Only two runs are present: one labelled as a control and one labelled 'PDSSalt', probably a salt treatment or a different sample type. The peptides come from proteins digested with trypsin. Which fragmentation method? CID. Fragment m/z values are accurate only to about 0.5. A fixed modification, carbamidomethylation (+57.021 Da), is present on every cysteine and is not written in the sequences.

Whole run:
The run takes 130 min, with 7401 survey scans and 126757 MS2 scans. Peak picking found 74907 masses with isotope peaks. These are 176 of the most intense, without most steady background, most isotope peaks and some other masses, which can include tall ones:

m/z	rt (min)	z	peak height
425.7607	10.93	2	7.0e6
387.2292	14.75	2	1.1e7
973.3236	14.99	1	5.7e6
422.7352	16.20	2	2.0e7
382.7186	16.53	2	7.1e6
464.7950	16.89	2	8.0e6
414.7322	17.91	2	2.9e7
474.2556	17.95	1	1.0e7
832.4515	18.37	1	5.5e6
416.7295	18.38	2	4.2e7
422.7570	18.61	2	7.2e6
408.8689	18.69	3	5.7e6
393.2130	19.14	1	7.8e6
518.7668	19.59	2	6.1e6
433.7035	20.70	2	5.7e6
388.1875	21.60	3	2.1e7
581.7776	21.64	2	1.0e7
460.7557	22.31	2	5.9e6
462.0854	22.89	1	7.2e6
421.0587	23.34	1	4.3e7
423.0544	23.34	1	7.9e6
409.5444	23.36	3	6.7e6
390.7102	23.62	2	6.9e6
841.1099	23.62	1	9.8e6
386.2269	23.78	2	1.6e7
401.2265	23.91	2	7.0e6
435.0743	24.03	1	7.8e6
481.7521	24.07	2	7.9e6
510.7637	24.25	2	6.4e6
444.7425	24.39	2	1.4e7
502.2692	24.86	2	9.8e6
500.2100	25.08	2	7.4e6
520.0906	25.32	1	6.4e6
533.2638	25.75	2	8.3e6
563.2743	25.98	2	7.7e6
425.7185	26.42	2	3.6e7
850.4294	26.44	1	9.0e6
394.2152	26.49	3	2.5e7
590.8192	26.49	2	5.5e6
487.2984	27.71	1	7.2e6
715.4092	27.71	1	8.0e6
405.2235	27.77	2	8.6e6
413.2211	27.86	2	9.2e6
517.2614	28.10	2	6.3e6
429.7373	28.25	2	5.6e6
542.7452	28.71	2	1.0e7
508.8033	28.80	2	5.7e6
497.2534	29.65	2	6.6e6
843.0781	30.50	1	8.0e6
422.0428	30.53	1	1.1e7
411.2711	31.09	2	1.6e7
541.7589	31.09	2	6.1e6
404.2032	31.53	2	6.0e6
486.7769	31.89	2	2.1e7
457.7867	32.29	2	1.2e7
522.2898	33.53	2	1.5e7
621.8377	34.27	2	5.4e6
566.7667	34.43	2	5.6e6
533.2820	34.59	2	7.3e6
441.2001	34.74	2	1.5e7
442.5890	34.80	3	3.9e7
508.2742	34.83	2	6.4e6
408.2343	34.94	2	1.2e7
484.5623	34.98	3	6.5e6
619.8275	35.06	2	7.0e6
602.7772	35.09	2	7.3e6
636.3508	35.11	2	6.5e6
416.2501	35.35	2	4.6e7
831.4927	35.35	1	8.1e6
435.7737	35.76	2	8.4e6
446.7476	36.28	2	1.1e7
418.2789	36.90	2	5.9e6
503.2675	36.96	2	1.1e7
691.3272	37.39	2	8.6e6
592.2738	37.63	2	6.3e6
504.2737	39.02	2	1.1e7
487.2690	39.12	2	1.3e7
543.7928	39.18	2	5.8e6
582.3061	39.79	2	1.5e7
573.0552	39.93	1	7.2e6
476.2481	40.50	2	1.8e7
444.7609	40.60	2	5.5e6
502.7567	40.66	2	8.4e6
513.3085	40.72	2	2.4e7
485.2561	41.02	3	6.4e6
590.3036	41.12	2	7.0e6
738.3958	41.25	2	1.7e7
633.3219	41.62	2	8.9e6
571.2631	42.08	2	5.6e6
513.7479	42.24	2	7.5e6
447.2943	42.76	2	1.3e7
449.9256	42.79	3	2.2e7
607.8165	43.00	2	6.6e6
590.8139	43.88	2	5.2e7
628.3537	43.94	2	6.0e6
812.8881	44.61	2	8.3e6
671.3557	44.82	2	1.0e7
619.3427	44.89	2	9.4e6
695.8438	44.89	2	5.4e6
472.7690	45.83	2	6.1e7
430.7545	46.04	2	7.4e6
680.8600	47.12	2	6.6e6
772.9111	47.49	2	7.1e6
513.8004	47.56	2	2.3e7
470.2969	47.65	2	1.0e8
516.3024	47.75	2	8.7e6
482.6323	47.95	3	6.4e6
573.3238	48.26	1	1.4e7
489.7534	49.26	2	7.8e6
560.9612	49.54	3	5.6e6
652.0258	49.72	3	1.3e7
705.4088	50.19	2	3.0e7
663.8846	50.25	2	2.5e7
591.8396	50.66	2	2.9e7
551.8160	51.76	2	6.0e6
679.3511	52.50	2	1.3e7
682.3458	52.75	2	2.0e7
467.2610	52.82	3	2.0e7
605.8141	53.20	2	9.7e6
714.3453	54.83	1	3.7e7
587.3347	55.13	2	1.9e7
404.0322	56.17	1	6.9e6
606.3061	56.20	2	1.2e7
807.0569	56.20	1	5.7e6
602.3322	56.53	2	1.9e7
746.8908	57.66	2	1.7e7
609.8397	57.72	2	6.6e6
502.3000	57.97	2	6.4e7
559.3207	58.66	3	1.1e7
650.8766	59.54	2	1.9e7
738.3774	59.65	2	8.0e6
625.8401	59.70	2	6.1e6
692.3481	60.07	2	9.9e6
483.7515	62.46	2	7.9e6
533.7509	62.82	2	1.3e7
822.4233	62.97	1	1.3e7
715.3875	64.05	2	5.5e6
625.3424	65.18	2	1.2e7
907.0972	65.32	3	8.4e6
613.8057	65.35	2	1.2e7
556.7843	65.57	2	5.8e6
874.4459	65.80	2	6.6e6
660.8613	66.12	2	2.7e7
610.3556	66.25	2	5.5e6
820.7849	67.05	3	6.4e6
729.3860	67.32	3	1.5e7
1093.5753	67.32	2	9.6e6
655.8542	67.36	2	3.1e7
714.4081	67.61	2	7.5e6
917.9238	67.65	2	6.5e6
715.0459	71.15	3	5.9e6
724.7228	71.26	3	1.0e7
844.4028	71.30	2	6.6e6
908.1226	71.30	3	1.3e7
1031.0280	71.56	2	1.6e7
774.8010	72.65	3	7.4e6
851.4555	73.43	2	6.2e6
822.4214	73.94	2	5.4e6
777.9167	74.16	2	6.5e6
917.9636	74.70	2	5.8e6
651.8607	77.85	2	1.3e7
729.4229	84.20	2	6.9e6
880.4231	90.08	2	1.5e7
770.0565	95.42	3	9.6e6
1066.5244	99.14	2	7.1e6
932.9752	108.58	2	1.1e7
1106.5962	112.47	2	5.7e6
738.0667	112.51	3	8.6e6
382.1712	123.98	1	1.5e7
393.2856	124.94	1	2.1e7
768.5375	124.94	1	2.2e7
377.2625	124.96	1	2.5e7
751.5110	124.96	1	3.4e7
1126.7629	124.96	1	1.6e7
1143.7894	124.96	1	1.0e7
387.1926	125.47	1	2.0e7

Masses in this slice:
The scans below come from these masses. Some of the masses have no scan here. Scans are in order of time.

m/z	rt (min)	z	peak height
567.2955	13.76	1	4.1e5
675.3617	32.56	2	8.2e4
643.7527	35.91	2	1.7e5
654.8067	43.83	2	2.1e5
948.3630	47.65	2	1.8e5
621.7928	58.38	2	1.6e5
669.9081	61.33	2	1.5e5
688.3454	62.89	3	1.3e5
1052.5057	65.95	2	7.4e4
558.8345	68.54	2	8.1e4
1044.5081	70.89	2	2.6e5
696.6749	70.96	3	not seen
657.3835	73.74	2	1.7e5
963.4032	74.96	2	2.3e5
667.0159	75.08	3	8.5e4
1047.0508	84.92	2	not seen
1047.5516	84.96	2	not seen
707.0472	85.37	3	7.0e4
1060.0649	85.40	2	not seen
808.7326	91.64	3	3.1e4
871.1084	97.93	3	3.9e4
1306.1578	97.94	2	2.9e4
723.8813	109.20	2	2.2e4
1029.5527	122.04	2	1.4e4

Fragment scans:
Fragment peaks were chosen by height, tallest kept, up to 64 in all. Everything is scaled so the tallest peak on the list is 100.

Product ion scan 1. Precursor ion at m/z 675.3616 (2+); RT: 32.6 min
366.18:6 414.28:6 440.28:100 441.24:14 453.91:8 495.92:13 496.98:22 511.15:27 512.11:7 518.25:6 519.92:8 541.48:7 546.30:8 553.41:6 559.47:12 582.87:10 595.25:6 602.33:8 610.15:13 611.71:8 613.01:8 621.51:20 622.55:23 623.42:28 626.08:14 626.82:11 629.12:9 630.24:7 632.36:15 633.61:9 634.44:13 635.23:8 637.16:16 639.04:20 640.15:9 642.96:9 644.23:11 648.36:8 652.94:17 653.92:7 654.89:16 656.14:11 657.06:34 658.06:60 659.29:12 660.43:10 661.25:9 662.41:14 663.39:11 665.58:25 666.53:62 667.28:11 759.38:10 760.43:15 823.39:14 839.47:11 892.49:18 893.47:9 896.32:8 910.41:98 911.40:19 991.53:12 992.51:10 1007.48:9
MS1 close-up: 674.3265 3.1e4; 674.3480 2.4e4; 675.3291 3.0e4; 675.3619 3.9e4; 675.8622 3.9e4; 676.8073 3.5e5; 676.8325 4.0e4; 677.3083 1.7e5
Ranked matches:
1. TADAPAAAAVAPPAR - 90%
Ion assignments:
m/z 440.28: y4
m/z 441.24: y4 13C
m/z 511.15: y5
m/z 512.11: y5 13C
m/z 610.15: y6
m/z 666.53: p-H2O(2+)
m/z 823.39: y9
m/z 839.47: b10
m/z 910.41: b11
m/z 911.40: b11 13C
m/z 991.53: y11
m/z 992.51: y11 13C
m/z 1007.48: b12

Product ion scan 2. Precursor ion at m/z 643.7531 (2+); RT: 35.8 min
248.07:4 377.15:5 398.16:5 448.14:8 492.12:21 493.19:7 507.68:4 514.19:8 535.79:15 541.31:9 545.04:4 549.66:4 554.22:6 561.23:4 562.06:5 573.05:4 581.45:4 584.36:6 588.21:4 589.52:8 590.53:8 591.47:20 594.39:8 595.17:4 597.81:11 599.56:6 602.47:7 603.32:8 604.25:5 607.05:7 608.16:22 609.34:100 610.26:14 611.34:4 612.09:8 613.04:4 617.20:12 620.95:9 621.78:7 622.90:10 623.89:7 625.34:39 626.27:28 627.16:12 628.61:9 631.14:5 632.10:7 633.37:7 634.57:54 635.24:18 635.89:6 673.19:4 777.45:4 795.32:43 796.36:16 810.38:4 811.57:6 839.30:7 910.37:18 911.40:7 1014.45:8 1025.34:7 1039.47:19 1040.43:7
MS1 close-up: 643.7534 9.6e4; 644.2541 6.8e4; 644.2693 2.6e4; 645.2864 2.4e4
Ranked matches:
1. CSEDPSYWDK - 99%
Ion assignments:
m/z 248.07: b2
m/z 377.15: b3
m/z 398.16: y6(2+)
m/z 448.14: y3
m/z 492.12: b4
m/z 493.19: b4 13C
m/z 561.23: a5
m/z 634.57: p-H2O(2+)
m/z 795.32: y6
m/z 796.36: y6 13C
m/z 839.30: b7
m/z 910.37: y7
m/z 911.40: y7 13C
m/z 1025.34: b8
m/z 1039.47: y8
m/z 1040.43: y8 13C

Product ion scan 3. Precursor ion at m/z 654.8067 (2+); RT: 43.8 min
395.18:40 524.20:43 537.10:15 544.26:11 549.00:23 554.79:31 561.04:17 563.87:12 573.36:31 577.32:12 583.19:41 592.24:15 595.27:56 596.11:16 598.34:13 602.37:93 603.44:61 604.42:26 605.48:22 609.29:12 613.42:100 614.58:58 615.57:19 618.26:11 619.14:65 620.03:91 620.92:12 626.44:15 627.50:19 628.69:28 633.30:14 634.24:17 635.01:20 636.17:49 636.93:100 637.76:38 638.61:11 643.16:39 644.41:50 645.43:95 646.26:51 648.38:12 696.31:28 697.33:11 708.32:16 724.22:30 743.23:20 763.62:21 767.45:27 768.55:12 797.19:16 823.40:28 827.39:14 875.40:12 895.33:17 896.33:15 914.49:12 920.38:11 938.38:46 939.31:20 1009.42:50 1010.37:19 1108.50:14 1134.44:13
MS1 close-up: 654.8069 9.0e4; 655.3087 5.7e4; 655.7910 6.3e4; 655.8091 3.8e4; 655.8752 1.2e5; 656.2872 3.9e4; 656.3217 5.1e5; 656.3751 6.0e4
Ranked matches:
1. EAVADDLAEGYR - 99%
Ion assignments:
m/z 395.18: y3
m/z 524.20: y4
m/z 554.79: y10(2+)
m/z 583.19: b6-H2O
m/z 595.27: y5
m/z 596.11: y5 13C
m/z 645.43: p-H2O(2+)
m/z 696.31: b7-H2O
m/z 697.33: b7-H2O 13C
m/z 708.32: y6
m/z 823.40: y7
m/z 914.49: b9
m/z 920.38: y8-H2O
m/z 938.38: y8
m/z 939.31: y8 13C
m/z 1009.42: y9
m/z 1010.37: y9 13C
m/z 1108.50: y10
m/z 1134.44: b11

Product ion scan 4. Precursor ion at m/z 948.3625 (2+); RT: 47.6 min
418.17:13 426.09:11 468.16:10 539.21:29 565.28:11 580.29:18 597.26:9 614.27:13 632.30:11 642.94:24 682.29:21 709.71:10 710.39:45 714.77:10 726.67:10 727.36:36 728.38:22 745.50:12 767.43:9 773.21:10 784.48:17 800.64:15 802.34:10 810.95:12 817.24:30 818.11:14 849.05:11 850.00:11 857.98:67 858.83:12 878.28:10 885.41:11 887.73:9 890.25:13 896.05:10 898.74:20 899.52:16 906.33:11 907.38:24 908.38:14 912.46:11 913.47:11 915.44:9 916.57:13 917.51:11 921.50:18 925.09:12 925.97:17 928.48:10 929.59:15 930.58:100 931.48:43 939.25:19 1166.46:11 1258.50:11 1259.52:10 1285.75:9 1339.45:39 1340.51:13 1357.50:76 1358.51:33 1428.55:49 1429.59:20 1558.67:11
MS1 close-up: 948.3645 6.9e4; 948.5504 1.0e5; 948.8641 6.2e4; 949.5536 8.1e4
Ranked matches:
1. YVYMCDDHSSVAGNDY - 99%
Ion assignments:
m/z 426.09: b3
m/z 468.16: y4
m/z 539.21: y5 or b4-H2O
m/z 817.24: y14(2+)
m/z 857.98: b15(2+) or y15-H2O(2+)
m/z 939.25: p-H2O(2+)
m/z 1258.50: b10
m/z 1259.52: b10 13C
m/z 1339.45: y12
m/z 1340.51: y12 13C
m/z 1357.50: b11
m/z 1358.51: b11 13C
m/z 1428.55: b12
m/z 1429.59: b12 13C

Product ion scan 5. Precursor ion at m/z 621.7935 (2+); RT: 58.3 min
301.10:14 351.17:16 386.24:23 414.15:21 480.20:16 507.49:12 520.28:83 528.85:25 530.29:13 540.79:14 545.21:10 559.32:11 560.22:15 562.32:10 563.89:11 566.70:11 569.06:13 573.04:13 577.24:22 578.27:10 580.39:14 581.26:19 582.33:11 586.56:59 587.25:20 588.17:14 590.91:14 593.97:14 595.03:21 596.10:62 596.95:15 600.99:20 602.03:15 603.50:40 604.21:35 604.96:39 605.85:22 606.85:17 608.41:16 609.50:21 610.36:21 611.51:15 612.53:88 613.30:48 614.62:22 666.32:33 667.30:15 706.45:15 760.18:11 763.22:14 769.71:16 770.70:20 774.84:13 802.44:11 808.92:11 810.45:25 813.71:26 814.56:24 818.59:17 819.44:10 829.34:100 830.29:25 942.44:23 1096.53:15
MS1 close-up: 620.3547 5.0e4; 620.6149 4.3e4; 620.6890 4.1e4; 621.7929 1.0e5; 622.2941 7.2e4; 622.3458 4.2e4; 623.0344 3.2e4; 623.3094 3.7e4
Ranked matches:
1. ADNLYWEGFK - 99%
Ion assignments:
m/z 301.10: b3
m/z 351.17: y3
m/z 386.24: a4
m/z 414.15: b4
m/z 480.20: y4
m/z 528.85: y8(2+)
m/z 559.32: b5-H2O
m/z 560.22: b5-NH3
m/z 577.24: b5
m/z 578.27: b5 13C
m/z 586.56: y9(2+)
m/z 612.53: p-H2O(2+)
m/z 666.32: y5
m/z 667.30: y5 13C
m/z 763.22: b6
m/z 829.34: y6
m/z 830.29: y6 13C
m/z 942.44: y7
m/z 1096.53: b9

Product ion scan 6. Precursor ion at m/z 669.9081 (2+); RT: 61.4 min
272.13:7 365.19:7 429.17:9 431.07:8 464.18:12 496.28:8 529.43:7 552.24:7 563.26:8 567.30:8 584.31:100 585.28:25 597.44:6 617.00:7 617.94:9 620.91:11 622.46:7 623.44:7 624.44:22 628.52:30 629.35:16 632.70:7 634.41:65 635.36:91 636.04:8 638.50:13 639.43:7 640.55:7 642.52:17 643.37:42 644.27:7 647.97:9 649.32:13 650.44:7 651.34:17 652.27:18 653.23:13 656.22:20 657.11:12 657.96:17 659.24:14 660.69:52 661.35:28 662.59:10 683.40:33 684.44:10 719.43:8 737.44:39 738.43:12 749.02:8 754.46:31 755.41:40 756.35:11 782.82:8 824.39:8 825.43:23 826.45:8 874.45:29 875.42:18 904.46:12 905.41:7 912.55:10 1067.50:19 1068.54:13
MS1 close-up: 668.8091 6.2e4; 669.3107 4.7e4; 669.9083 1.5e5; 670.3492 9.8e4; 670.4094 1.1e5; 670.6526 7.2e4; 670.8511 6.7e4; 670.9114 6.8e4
Ranked matches:
1. LLSLSAAVPVNVR - 90%
Ion assignments:
m/z 496.28: b5-H2O
m/z 567.30: b6-H2O or y5-NH3
m/z 584.31: y5
m/z 656.22: b7
m/z 660.69: p-H2O(2+)
m/z 683.40: y6
m/z 684.44: y6 13C
m/z 737.44: b8-H2O
m/z 738.43: b8-H2O 13C
m/z 754.46: y7
m/z 755.41: b8
m/z 756.35: b8 13C
m/z 825.43: y8
m/z 826.45: y8 13C
m/z 912.55: y9

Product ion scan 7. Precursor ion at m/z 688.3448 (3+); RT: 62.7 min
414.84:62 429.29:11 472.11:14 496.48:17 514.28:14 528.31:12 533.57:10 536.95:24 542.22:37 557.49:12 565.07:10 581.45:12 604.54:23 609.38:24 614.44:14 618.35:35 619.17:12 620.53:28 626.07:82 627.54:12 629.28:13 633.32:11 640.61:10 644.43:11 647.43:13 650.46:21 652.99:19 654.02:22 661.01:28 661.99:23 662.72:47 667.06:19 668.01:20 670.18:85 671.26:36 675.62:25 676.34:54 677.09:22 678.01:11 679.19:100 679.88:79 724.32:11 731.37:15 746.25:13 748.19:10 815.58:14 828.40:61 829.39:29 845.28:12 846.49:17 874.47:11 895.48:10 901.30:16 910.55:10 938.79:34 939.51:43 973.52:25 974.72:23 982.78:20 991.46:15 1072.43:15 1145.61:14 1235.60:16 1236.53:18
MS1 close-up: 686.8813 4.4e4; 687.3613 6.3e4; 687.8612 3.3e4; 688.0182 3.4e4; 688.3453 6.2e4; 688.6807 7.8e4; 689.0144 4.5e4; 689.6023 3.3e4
Ranked matches:
1. VSSCGLFHIAYPSATDPLK - 99%
Ion assignments:
m/z 414.84: y8(2+)
m/z 472.11: y4
m/z 496.48: y9(2+)
m/z 536.95: b10(2+)
m/z 618.35: b11(2+)
m/z 644.43: y6
m/z 667.06: b12(2+)
m/z 731.37: y7
m/z 746.25: b14(2+)
m/z 815.58: y15(2+)
m/z 828.40: y8
m/z 829.39: y8 13C
m/z 895.48: y16(2+)
m/z 938.79: y17(2+)
m/z 982.78: y18(2+)
m/z 991.46: y9
m/z 1072.43: b10
m/z 1235.60: b11

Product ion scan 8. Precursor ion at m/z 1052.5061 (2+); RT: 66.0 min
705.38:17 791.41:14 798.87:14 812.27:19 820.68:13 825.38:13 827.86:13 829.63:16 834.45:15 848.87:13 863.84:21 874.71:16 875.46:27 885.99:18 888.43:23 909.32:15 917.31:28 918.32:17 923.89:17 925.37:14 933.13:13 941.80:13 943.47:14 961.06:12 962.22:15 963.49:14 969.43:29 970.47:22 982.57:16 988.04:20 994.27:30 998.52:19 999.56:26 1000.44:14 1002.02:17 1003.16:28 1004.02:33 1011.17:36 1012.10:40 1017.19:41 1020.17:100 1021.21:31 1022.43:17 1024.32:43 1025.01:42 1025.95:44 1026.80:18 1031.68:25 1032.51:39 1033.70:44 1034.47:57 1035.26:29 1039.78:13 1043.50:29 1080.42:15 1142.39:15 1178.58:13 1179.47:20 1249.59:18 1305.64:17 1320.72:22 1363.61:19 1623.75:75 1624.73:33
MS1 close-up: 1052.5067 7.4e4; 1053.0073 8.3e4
Ranked matches:
1. LGYM[Oxidation]PYNAQSEEFGIAGLK - 90%
Ion assignments:
m/z 705.38: y7
m/z 834.45: y8
m/z 885.99: y16(2+)
m/z 909.32: b8-NH3
m/z 963.49: y9
m/z 1043.50: p-H2O(2+)
m/z 1178.58: y11
m/z 1249.59: y12
m/z 1363.61: y13
m/z 1623.75: y15
m/z 1624.73: y15 13C

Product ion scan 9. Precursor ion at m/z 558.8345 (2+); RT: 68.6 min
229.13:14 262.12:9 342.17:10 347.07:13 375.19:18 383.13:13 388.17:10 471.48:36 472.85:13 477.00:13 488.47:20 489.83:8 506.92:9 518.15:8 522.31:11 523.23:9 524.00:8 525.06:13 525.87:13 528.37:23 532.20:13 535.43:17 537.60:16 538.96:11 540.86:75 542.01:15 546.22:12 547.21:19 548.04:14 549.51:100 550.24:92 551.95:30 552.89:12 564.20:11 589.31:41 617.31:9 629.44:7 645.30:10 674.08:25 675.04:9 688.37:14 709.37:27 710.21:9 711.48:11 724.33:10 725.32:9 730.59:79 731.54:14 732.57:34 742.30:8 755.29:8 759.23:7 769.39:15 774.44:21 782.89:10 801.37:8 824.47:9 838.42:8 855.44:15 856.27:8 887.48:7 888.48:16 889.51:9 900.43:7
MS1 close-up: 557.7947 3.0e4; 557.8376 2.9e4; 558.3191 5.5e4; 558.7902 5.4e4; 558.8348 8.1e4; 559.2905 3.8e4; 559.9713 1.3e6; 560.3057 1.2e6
Ranked matches:
1. LDSLVTLLSR - 95%
Ion assignments:
m/z 229.13: b2
m/z 262.12: y2
m/z 375.19: y3
m/z 549.51: p-H2O(2+)
m/z 589.31: y5
m/z 629.44: b6
m/z 688.37: y6
m/z 724.33: b7-H2O
m/z 742.30: b7
m/z 801.37: y7
m/z 855.44: b8
m/z 856.27: b8 13C
m/z 888.48: y8
m/z 889.51: y8 13C

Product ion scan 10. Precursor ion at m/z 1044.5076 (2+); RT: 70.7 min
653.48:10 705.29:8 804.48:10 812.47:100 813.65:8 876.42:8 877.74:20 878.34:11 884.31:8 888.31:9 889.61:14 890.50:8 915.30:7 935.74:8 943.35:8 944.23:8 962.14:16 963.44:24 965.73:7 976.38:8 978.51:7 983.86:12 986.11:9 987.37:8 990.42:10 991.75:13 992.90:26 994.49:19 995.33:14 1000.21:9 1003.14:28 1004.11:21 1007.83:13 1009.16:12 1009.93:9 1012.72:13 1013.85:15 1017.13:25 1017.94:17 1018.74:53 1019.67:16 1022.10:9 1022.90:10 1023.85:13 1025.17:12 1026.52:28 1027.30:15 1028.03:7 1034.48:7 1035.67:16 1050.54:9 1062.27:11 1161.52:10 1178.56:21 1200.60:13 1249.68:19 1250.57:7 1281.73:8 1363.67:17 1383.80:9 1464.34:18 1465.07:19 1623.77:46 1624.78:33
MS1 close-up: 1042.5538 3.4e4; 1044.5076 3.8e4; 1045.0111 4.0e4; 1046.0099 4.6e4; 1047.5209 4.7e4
Relative to scan 8, this peptide measures about 16.00 Da lighter. Recurring here: that scan's y7, y9, y11, y12, y13 and y15.
Ranked matches:
1. LGYMPYNAQSEEFGIAGLK - 90%
Ion assignments:
m/z 705.29: y7
m/z 812.47: y15(2+)
m/z 963.44: y9
m/z 1035.67: p-H2O(2+)
m/z 1050.54: y10
m/z 1161.52: y11-NH3
m/z 1178.56: y11
m/z 1249.68: y12
m/z 1250.57: y12 13C
m/z 1363.67: y13
m/z 1623.77: y15
m/z 1624.78: y15 13C

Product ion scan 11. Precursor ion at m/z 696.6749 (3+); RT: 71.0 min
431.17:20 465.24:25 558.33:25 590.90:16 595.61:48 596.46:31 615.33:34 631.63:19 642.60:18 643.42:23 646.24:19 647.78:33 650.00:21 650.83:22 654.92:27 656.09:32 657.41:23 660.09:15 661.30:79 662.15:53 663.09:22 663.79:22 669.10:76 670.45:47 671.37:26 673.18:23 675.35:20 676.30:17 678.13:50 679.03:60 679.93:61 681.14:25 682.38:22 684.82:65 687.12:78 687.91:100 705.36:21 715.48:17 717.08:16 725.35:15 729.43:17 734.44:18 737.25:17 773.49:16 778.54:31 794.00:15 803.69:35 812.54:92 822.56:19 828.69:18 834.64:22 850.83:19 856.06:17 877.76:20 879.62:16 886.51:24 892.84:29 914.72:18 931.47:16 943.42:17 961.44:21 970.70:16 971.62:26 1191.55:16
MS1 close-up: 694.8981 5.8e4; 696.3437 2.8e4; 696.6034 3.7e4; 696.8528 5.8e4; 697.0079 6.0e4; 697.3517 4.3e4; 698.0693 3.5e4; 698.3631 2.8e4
Ranked matches:
1. LGYMPYNAQSEEFGIAGLK - 90%
Ion assignments:
m/z 465.24: b4
m/z 558.33: y6
m/z 705.36: y7
m/z 725.35: b6
m/z 812.54: y15(2+)
m/z 834.64: y8
m/z 850.83: b15(2+)
m/z 886.51: b16(2+)
m/z 971.62: b18(2+)

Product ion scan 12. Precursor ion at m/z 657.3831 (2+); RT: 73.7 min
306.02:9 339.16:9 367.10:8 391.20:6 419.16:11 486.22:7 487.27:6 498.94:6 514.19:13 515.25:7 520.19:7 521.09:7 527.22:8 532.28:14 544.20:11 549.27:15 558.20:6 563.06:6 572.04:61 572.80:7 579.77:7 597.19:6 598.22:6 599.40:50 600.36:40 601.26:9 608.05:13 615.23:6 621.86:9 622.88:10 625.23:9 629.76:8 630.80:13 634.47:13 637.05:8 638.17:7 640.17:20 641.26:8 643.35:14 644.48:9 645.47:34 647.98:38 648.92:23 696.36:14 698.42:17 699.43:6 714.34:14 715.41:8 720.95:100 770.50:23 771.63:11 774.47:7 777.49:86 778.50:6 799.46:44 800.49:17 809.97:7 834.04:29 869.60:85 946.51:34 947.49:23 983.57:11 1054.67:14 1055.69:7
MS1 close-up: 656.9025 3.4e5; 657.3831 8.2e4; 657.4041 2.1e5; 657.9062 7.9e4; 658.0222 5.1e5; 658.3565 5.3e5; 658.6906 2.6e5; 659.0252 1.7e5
Ranked matches:
1. LGVCANVLNLLK - 45%
2. VCANVLGGLLGLK - 20%
Another sequence also explains some of the peaks.
Ion assignments for the first candidate:
m/z 597.19: b6-H2O
m/z 615.23: b6
m/z 647.98: p-H2O(2+)
m/z 696.36: b7-H2O
m/z 714.34: b7
m/z 715.41: b7 13C
m/z 1054.67: b10
m/z 1055.69: b10 13C

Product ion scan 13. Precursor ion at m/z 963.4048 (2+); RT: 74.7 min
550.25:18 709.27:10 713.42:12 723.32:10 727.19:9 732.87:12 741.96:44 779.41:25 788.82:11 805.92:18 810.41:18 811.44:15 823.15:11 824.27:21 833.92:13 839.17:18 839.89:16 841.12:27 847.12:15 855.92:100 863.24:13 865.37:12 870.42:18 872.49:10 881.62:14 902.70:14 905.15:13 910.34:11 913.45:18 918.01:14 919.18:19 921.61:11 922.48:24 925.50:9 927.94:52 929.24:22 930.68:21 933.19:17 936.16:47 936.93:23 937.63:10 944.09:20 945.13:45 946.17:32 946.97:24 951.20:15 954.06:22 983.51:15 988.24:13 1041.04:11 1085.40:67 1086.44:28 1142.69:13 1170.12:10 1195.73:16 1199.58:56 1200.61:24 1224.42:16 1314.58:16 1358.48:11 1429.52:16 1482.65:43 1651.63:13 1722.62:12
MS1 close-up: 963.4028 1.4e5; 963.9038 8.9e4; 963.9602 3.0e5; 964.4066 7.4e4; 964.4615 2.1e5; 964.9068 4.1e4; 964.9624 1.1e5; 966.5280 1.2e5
Ranked matches:
1. TFTFDDNPCDYFQAGK - 99%
Ion assignments:
m/z 550.25: y5
m/z 709.27: b6-H2O
m/z 713.42: y6
m/z 727.19: b6
m/z 788.82: y13(2+)
m/z 810.41: y7-H2O
m/z 823.15: b7-H2O
m/z 824.27: b7-NH3
m/z 841.12: b7
m/z 988.24: y8
m/z 1085.40: y9
m/z 1086.44: y9 13C
m/z 1199.58: y10
m/z 1200.61: y10 13C
m/z 1314.58: y11
m/z 1358.48: b11-H2O
m/z 1429.52: y12
m/z 1651.63: b13
m/z 1722.62: b14

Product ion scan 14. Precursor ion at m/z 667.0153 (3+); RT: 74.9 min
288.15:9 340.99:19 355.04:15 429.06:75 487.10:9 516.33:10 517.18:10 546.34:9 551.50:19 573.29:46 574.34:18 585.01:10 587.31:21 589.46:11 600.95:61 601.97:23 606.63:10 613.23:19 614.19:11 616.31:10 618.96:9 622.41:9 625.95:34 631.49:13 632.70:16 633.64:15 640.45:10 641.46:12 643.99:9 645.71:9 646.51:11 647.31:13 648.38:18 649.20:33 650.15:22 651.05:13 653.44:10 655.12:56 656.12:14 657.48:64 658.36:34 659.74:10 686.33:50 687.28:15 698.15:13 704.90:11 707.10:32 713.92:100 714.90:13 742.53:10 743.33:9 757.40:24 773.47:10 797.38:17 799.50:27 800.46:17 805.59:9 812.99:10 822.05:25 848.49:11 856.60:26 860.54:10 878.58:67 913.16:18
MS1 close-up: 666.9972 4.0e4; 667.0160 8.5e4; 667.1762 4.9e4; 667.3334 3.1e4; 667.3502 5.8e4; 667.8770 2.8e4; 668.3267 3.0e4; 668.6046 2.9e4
Ranked matches:
1. FHFEPSPMQVLVTELPK - 99%
Ion assignments:
m/z 551.50: b9(2+)
m/z 587.31: y5
m/z 600.95: b10(2+)
m/z 657.48: b11(2+)
m/z 686.33: y6
m/z 687.28: y6 13C
m/z 707.10: b12(2+)
m/z 757.40: b13(2+)
m/z 799.50: y7
m/z 800.46: y7 13C
m/z 822.05: b14(2+)
m/z 878.58: b15(2+)

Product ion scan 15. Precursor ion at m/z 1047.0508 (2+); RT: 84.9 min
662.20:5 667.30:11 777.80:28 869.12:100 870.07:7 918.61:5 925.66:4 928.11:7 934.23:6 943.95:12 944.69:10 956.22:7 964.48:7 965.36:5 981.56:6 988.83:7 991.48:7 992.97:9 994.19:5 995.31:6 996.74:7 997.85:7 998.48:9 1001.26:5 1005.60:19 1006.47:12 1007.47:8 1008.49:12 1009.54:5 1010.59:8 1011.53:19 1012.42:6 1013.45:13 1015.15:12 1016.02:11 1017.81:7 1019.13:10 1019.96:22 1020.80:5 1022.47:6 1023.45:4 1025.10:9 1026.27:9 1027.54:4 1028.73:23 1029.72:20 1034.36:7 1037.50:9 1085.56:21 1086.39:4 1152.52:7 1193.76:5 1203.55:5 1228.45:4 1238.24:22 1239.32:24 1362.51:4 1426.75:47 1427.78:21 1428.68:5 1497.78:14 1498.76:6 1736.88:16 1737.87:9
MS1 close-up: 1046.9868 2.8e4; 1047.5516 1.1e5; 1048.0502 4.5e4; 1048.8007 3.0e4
Ranked matches:
1. DAAVPAAAPLMPADLLDLNSK - 90%
Ion assignments:
m/z 667.30: b8
m/z 869.12: y17(2+)
m/z 918.61: y18(2+)
m/z 991.48: b11-NH3
m/z 1008.49: b11
m/z 1009.54: b11 13C
m/z 1085.56: y10
m/z 1086.39: y10 13C
m/z 1426.75: y13
m/z 1427.78: y13 13C
m/z 1497.78: y14
m/z 1498.76: y14 13C
m/z 1736.88: y17
m/z 1737.87: y17 13C

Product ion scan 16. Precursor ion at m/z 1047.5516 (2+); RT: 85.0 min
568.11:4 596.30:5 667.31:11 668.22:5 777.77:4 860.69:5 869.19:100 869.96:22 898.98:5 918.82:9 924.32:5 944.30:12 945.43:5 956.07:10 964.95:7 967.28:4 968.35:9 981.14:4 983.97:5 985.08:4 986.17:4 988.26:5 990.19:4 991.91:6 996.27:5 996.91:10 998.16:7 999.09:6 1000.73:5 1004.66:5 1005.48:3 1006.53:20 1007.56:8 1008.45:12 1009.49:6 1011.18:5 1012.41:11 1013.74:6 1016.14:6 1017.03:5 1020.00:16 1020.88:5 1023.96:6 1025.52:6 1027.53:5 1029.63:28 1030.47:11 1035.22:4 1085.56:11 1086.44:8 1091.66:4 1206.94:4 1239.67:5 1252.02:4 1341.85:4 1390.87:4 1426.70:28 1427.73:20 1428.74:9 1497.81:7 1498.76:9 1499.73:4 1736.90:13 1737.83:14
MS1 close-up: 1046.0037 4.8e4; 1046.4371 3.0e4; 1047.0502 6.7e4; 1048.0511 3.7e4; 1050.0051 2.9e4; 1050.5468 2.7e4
Ranked matches:
1. DAAVPAAAPLMPADLLDLNSK at M+1 - 85%
Ion assignments:
m/z 596.30: b7
m/z 667.31: b8
m/z 668.22: b8 13C
m/z 869.19: y17(2+)
m/z 918.82: y18(2+)
m/z 1008.45: b11
m/z 1009.49: b11 13C
m/z 1085.56: y10
m/z 1086.44: y10 13C
m/z 1426.70: y13
m/z 1427.73: y13 13C
m/z 1497.81: y14
m/z 1736.90: y17
m/z 1737.83: y17 13C

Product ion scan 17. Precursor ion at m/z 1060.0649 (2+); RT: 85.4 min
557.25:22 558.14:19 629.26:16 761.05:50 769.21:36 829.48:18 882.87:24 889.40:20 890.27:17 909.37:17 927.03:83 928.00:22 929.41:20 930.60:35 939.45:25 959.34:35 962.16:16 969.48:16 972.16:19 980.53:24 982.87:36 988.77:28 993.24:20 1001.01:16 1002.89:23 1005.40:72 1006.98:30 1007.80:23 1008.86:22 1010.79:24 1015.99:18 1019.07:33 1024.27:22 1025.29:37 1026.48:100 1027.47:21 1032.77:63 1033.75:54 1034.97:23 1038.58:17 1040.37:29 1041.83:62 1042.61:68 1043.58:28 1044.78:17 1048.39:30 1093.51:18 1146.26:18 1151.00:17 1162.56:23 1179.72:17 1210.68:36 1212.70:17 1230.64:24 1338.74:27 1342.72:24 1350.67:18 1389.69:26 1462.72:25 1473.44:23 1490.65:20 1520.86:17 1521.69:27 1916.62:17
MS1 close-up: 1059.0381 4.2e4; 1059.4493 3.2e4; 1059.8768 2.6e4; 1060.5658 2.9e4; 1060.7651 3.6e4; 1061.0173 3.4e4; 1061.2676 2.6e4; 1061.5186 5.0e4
Ranked matches:
1. APLVVSTLQAISGLGDSSFEK - 90%
Ion assignments:
m/z 769.21: y7
m/z 909.37: b9
m/z 939.45: y9
m/z 980.53: b10
m/z 1026.48: y10
m/z 1027.47: y10 13C
m/z 1093.51: b11
m/z 1162.56: b12-H2O
m/z 1210.68: y12
m/z 1338.74: y13
m/z 1350.67: b14
m/z 1389.69: b15-H2O

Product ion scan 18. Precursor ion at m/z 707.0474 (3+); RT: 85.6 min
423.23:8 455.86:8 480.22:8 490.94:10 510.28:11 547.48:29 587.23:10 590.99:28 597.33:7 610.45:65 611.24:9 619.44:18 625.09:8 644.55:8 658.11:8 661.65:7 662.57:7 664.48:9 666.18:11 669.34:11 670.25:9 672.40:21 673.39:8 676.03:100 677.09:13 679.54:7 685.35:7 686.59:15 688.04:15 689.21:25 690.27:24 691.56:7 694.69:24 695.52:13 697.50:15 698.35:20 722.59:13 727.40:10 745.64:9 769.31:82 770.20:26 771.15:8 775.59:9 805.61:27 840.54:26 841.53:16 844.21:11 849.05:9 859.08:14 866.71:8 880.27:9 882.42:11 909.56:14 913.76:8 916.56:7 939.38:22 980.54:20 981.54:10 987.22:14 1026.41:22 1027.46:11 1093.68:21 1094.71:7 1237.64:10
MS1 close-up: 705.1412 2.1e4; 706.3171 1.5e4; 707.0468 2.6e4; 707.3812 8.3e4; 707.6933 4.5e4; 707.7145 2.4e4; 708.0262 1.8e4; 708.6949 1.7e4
Same neutral mass as scan 17, in a different charge state and at about the same time. Recurring here: that scan's b9, b10, b11, y7, y9 and y10.
Ranked matches:
1. APLVVSTLQAISGLGDSSFEK - 99%
Ion assignments:
m/z 423.23: y3
m/z 480.22: b5
m/z 490.94: b10(2+)
m/z 510.28: y4
m/z 547.48: b11(2+)
m/z 590.99: b12(2+)
m/z 597.33: y5
m/z 610.45: b13-H2O(2+)
m/z 619.44: b13(2+)
m/z 676.03: b14(2+)
m/z 769.31: y7
m/z 770.20: y7 13C
m/z 805.61: b17(2+)
m/z 849.05: b18(2+)
m/z 882.42: y8
m/z 909.56: b9
m/z 939.38: y9
m/z 980.54: b10
m/z 981.54: b10 13C
m/z 987.22: b20(2+)
m/z 1026.41: y10
m/z 1027.46: y10 13C
m/z 1093.68: b11
m/z 1094.71: b11 13C
m/z 1237.64: b13

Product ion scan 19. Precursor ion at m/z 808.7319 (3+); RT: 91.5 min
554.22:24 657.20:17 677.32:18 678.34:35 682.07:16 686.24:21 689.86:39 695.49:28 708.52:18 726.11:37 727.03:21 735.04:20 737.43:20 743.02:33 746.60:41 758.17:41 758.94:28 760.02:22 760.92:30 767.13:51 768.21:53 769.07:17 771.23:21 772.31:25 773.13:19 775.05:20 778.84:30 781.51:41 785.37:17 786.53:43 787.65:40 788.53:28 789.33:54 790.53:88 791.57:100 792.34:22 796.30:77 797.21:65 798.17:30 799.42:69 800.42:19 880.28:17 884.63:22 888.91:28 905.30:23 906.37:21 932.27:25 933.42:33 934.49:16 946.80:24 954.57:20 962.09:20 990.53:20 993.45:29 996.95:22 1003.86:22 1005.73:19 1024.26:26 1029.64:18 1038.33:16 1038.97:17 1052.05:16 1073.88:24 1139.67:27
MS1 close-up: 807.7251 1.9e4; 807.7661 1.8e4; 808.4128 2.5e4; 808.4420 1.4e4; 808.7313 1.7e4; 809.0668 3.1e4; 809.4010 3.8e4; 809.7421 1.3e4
Ranked matches:
1. VSEVELEFLTGINSVEDDVAMK - 90%
Ion assignments:
m/z 678.34: y6
m/z 689.86: y13(2+)
m/z 746.60: y14(2+)
m/z 786.53: b7
m/z 884.63: y16(2+)
m/z 933.42: b8
m/z 934.49: b8 13C
m/z 993.45: y9
m/z 1005.73: y18(2+)
m/z 1139.67: b21(2+)

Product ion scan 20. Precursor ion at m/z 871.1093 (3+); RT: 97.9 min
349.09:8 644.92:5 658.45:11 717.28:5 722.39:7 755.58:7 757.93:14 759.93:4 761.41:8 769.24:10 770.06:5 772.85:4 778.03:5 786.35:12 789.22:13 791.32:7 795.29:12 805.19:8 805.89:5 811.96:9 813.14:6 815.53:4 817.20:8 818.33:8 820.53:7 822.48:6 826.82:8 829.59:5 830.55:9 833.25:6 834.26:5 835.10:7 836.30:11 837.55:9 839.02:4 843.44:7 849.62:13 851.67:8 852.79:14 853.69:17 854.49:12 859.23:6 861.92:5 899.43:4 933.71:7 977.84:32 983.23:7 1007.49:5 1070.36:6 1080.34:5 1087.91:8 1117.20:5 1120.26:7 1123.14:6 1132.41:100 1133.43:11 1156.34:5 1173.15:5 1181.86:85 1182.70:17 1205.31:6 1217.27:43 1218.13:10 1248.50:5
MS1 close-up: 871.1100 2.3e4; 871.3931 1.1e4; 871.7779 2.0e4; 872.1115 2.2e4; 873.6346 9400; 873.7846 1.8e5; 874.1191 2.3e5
Ranked matches:
1. NFEGIDKELFSPFTSLQPLVVAC - 85%
Ion assignments:
m/z 349.09: y3
m/z 658.45: y6
m/z 786.35: y7
m/z 899.43: y8
m/z 977.84: b17(2+)
m/z 1132.41: b20(2+)
m/z 1181.86: b21(2+)
m/z 1217.27: b22(2+)

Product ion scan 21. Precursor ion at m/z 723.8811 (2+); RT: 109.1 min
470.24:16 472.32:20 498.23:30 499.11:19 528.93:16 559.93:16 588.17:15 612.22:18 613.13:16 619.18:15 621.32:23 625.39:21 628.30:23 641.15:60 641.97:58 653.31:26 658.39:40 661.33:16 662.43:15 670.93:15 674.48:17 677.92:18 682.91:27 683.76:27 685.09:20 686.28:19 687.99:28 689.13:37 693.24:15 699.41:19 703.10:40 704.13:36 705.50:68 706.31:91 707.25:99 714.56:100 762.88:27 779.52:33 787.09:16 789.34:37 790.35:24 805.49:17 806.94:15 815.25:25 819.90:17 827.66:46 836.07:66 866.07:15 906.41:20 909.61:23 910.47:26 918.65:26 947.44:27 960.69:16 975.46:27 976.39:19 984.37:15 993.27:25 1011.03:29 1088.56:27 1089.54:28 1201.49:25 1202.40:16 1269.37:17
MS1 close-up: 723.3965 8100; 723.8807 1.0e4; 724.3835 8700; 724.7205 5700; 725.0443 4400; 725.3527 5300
Ranked matches:
1. [Gln->pyro-Glu]-QSIGCLFWLLAR - 75%
Ion assignments:
m/z 472.32: y4
m/z 658.39: y5
m/z 714.56: p-H2O(2+)
m/z 789.34: b7
m/z 790.35: b7 13C
m/z 805.49: y6
m/z 918.65: y7
m/z 947.44: a8
m/z 975.46: b8
m/z 976.39: b8 13C
m/z 1088.56: b9

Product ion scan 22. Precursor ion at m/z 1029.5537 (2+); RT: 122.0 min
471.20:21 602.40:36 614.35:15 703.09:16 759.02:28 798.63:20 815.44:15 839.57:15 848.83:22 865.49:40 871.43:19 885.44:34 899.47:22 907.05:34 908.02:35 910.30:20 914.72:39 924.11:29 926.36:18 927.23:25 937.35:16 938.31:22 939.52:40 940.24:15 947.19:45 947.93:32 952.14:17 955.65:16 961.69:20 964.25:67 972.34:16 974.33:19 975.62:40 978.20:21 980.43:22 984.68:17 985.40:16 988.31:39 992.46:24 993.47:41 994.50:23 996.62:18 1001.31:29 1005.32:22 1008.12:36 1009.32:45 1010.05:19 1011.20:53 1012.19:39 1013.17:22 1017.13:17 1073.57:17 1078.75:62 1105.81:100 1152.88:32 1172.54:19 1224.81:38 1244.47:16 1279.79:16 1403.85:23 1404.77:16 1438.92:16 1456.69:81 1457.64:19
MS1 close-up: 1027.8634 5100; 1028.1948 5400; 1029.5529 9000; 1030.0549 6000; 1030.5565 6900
Ranked matches:
1. ELDALLSDDSLANVPFLIL - 45%
2. EIVKMQRVNAPAGQM[Oxidation]QLK at M+1 - 15%
Another sequence also explains some of the peaks.
Ion assignments for the first candidate:
m/z 602.40: y5
m/z 815.44: y7
m/z 839.57: b8-H2O
m/z 972.34: b9
m/z 1172.54: b11
m/z 1403.85: y13
m/z 1404.77: y13 13C
m/z 1456.69: b14
m/z 1457.64: b14 13C

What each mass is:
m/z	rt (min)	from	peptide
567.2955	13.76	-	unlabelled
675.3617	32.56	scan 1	TADAPAAAAVAPPAR
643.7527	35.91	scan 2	CSEDPSYWDK
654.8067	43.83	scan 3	EAVADDLAEGYR
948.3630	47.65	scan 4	YVYMCDDHSSVAGNDY
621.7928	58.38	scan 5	ADNLYWEGFK
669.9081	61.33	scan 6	LLSLSAAVPVNVR
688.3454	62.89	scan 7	VSSCGLFHIAYPSATDPLK
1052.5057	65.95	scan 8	LGYM[Oxidation]PYNAQSEEFGIAGLK
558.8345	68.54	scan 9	LDSLVTLLSR
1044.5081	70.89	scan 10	LGYMPYNAQSEEFGIAGLK
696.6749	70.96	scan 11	LGYMPYNAQSEEFGIAGLK
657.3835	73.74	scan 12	LGVCANVLNLLK (only a guess)
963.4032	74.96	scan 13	TFTFDDNPCDYFQAGK
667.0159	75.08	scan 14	FHFEPSPMQVLVTELPK
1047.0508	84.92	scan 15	DAAVPAAAPLMPADLLDLNSK
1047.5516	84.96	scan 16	DAAVPAAAPLMPADLLDLNSK at M+1
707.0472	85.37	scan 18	APLVVSTLQAISGLGDSSFEK
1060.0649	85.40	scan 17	APLVVSTLQAISGLGDSSFEK
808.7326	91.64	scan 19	VSEVELEFLTGINSVEDDVAMK
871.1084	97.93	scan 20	NFEGIDKELFSPFTSLQPLVVAC
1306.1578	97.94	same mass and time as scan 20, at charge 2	NFEGIDKELFSPFTSLQPLVVAC
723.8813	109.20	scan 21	[Gln->pyro-Glu]-QSIGCLFWLLAR (uncertain)
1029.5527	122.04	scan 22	ELDALLSDDSLANVPFLIL (only a guess)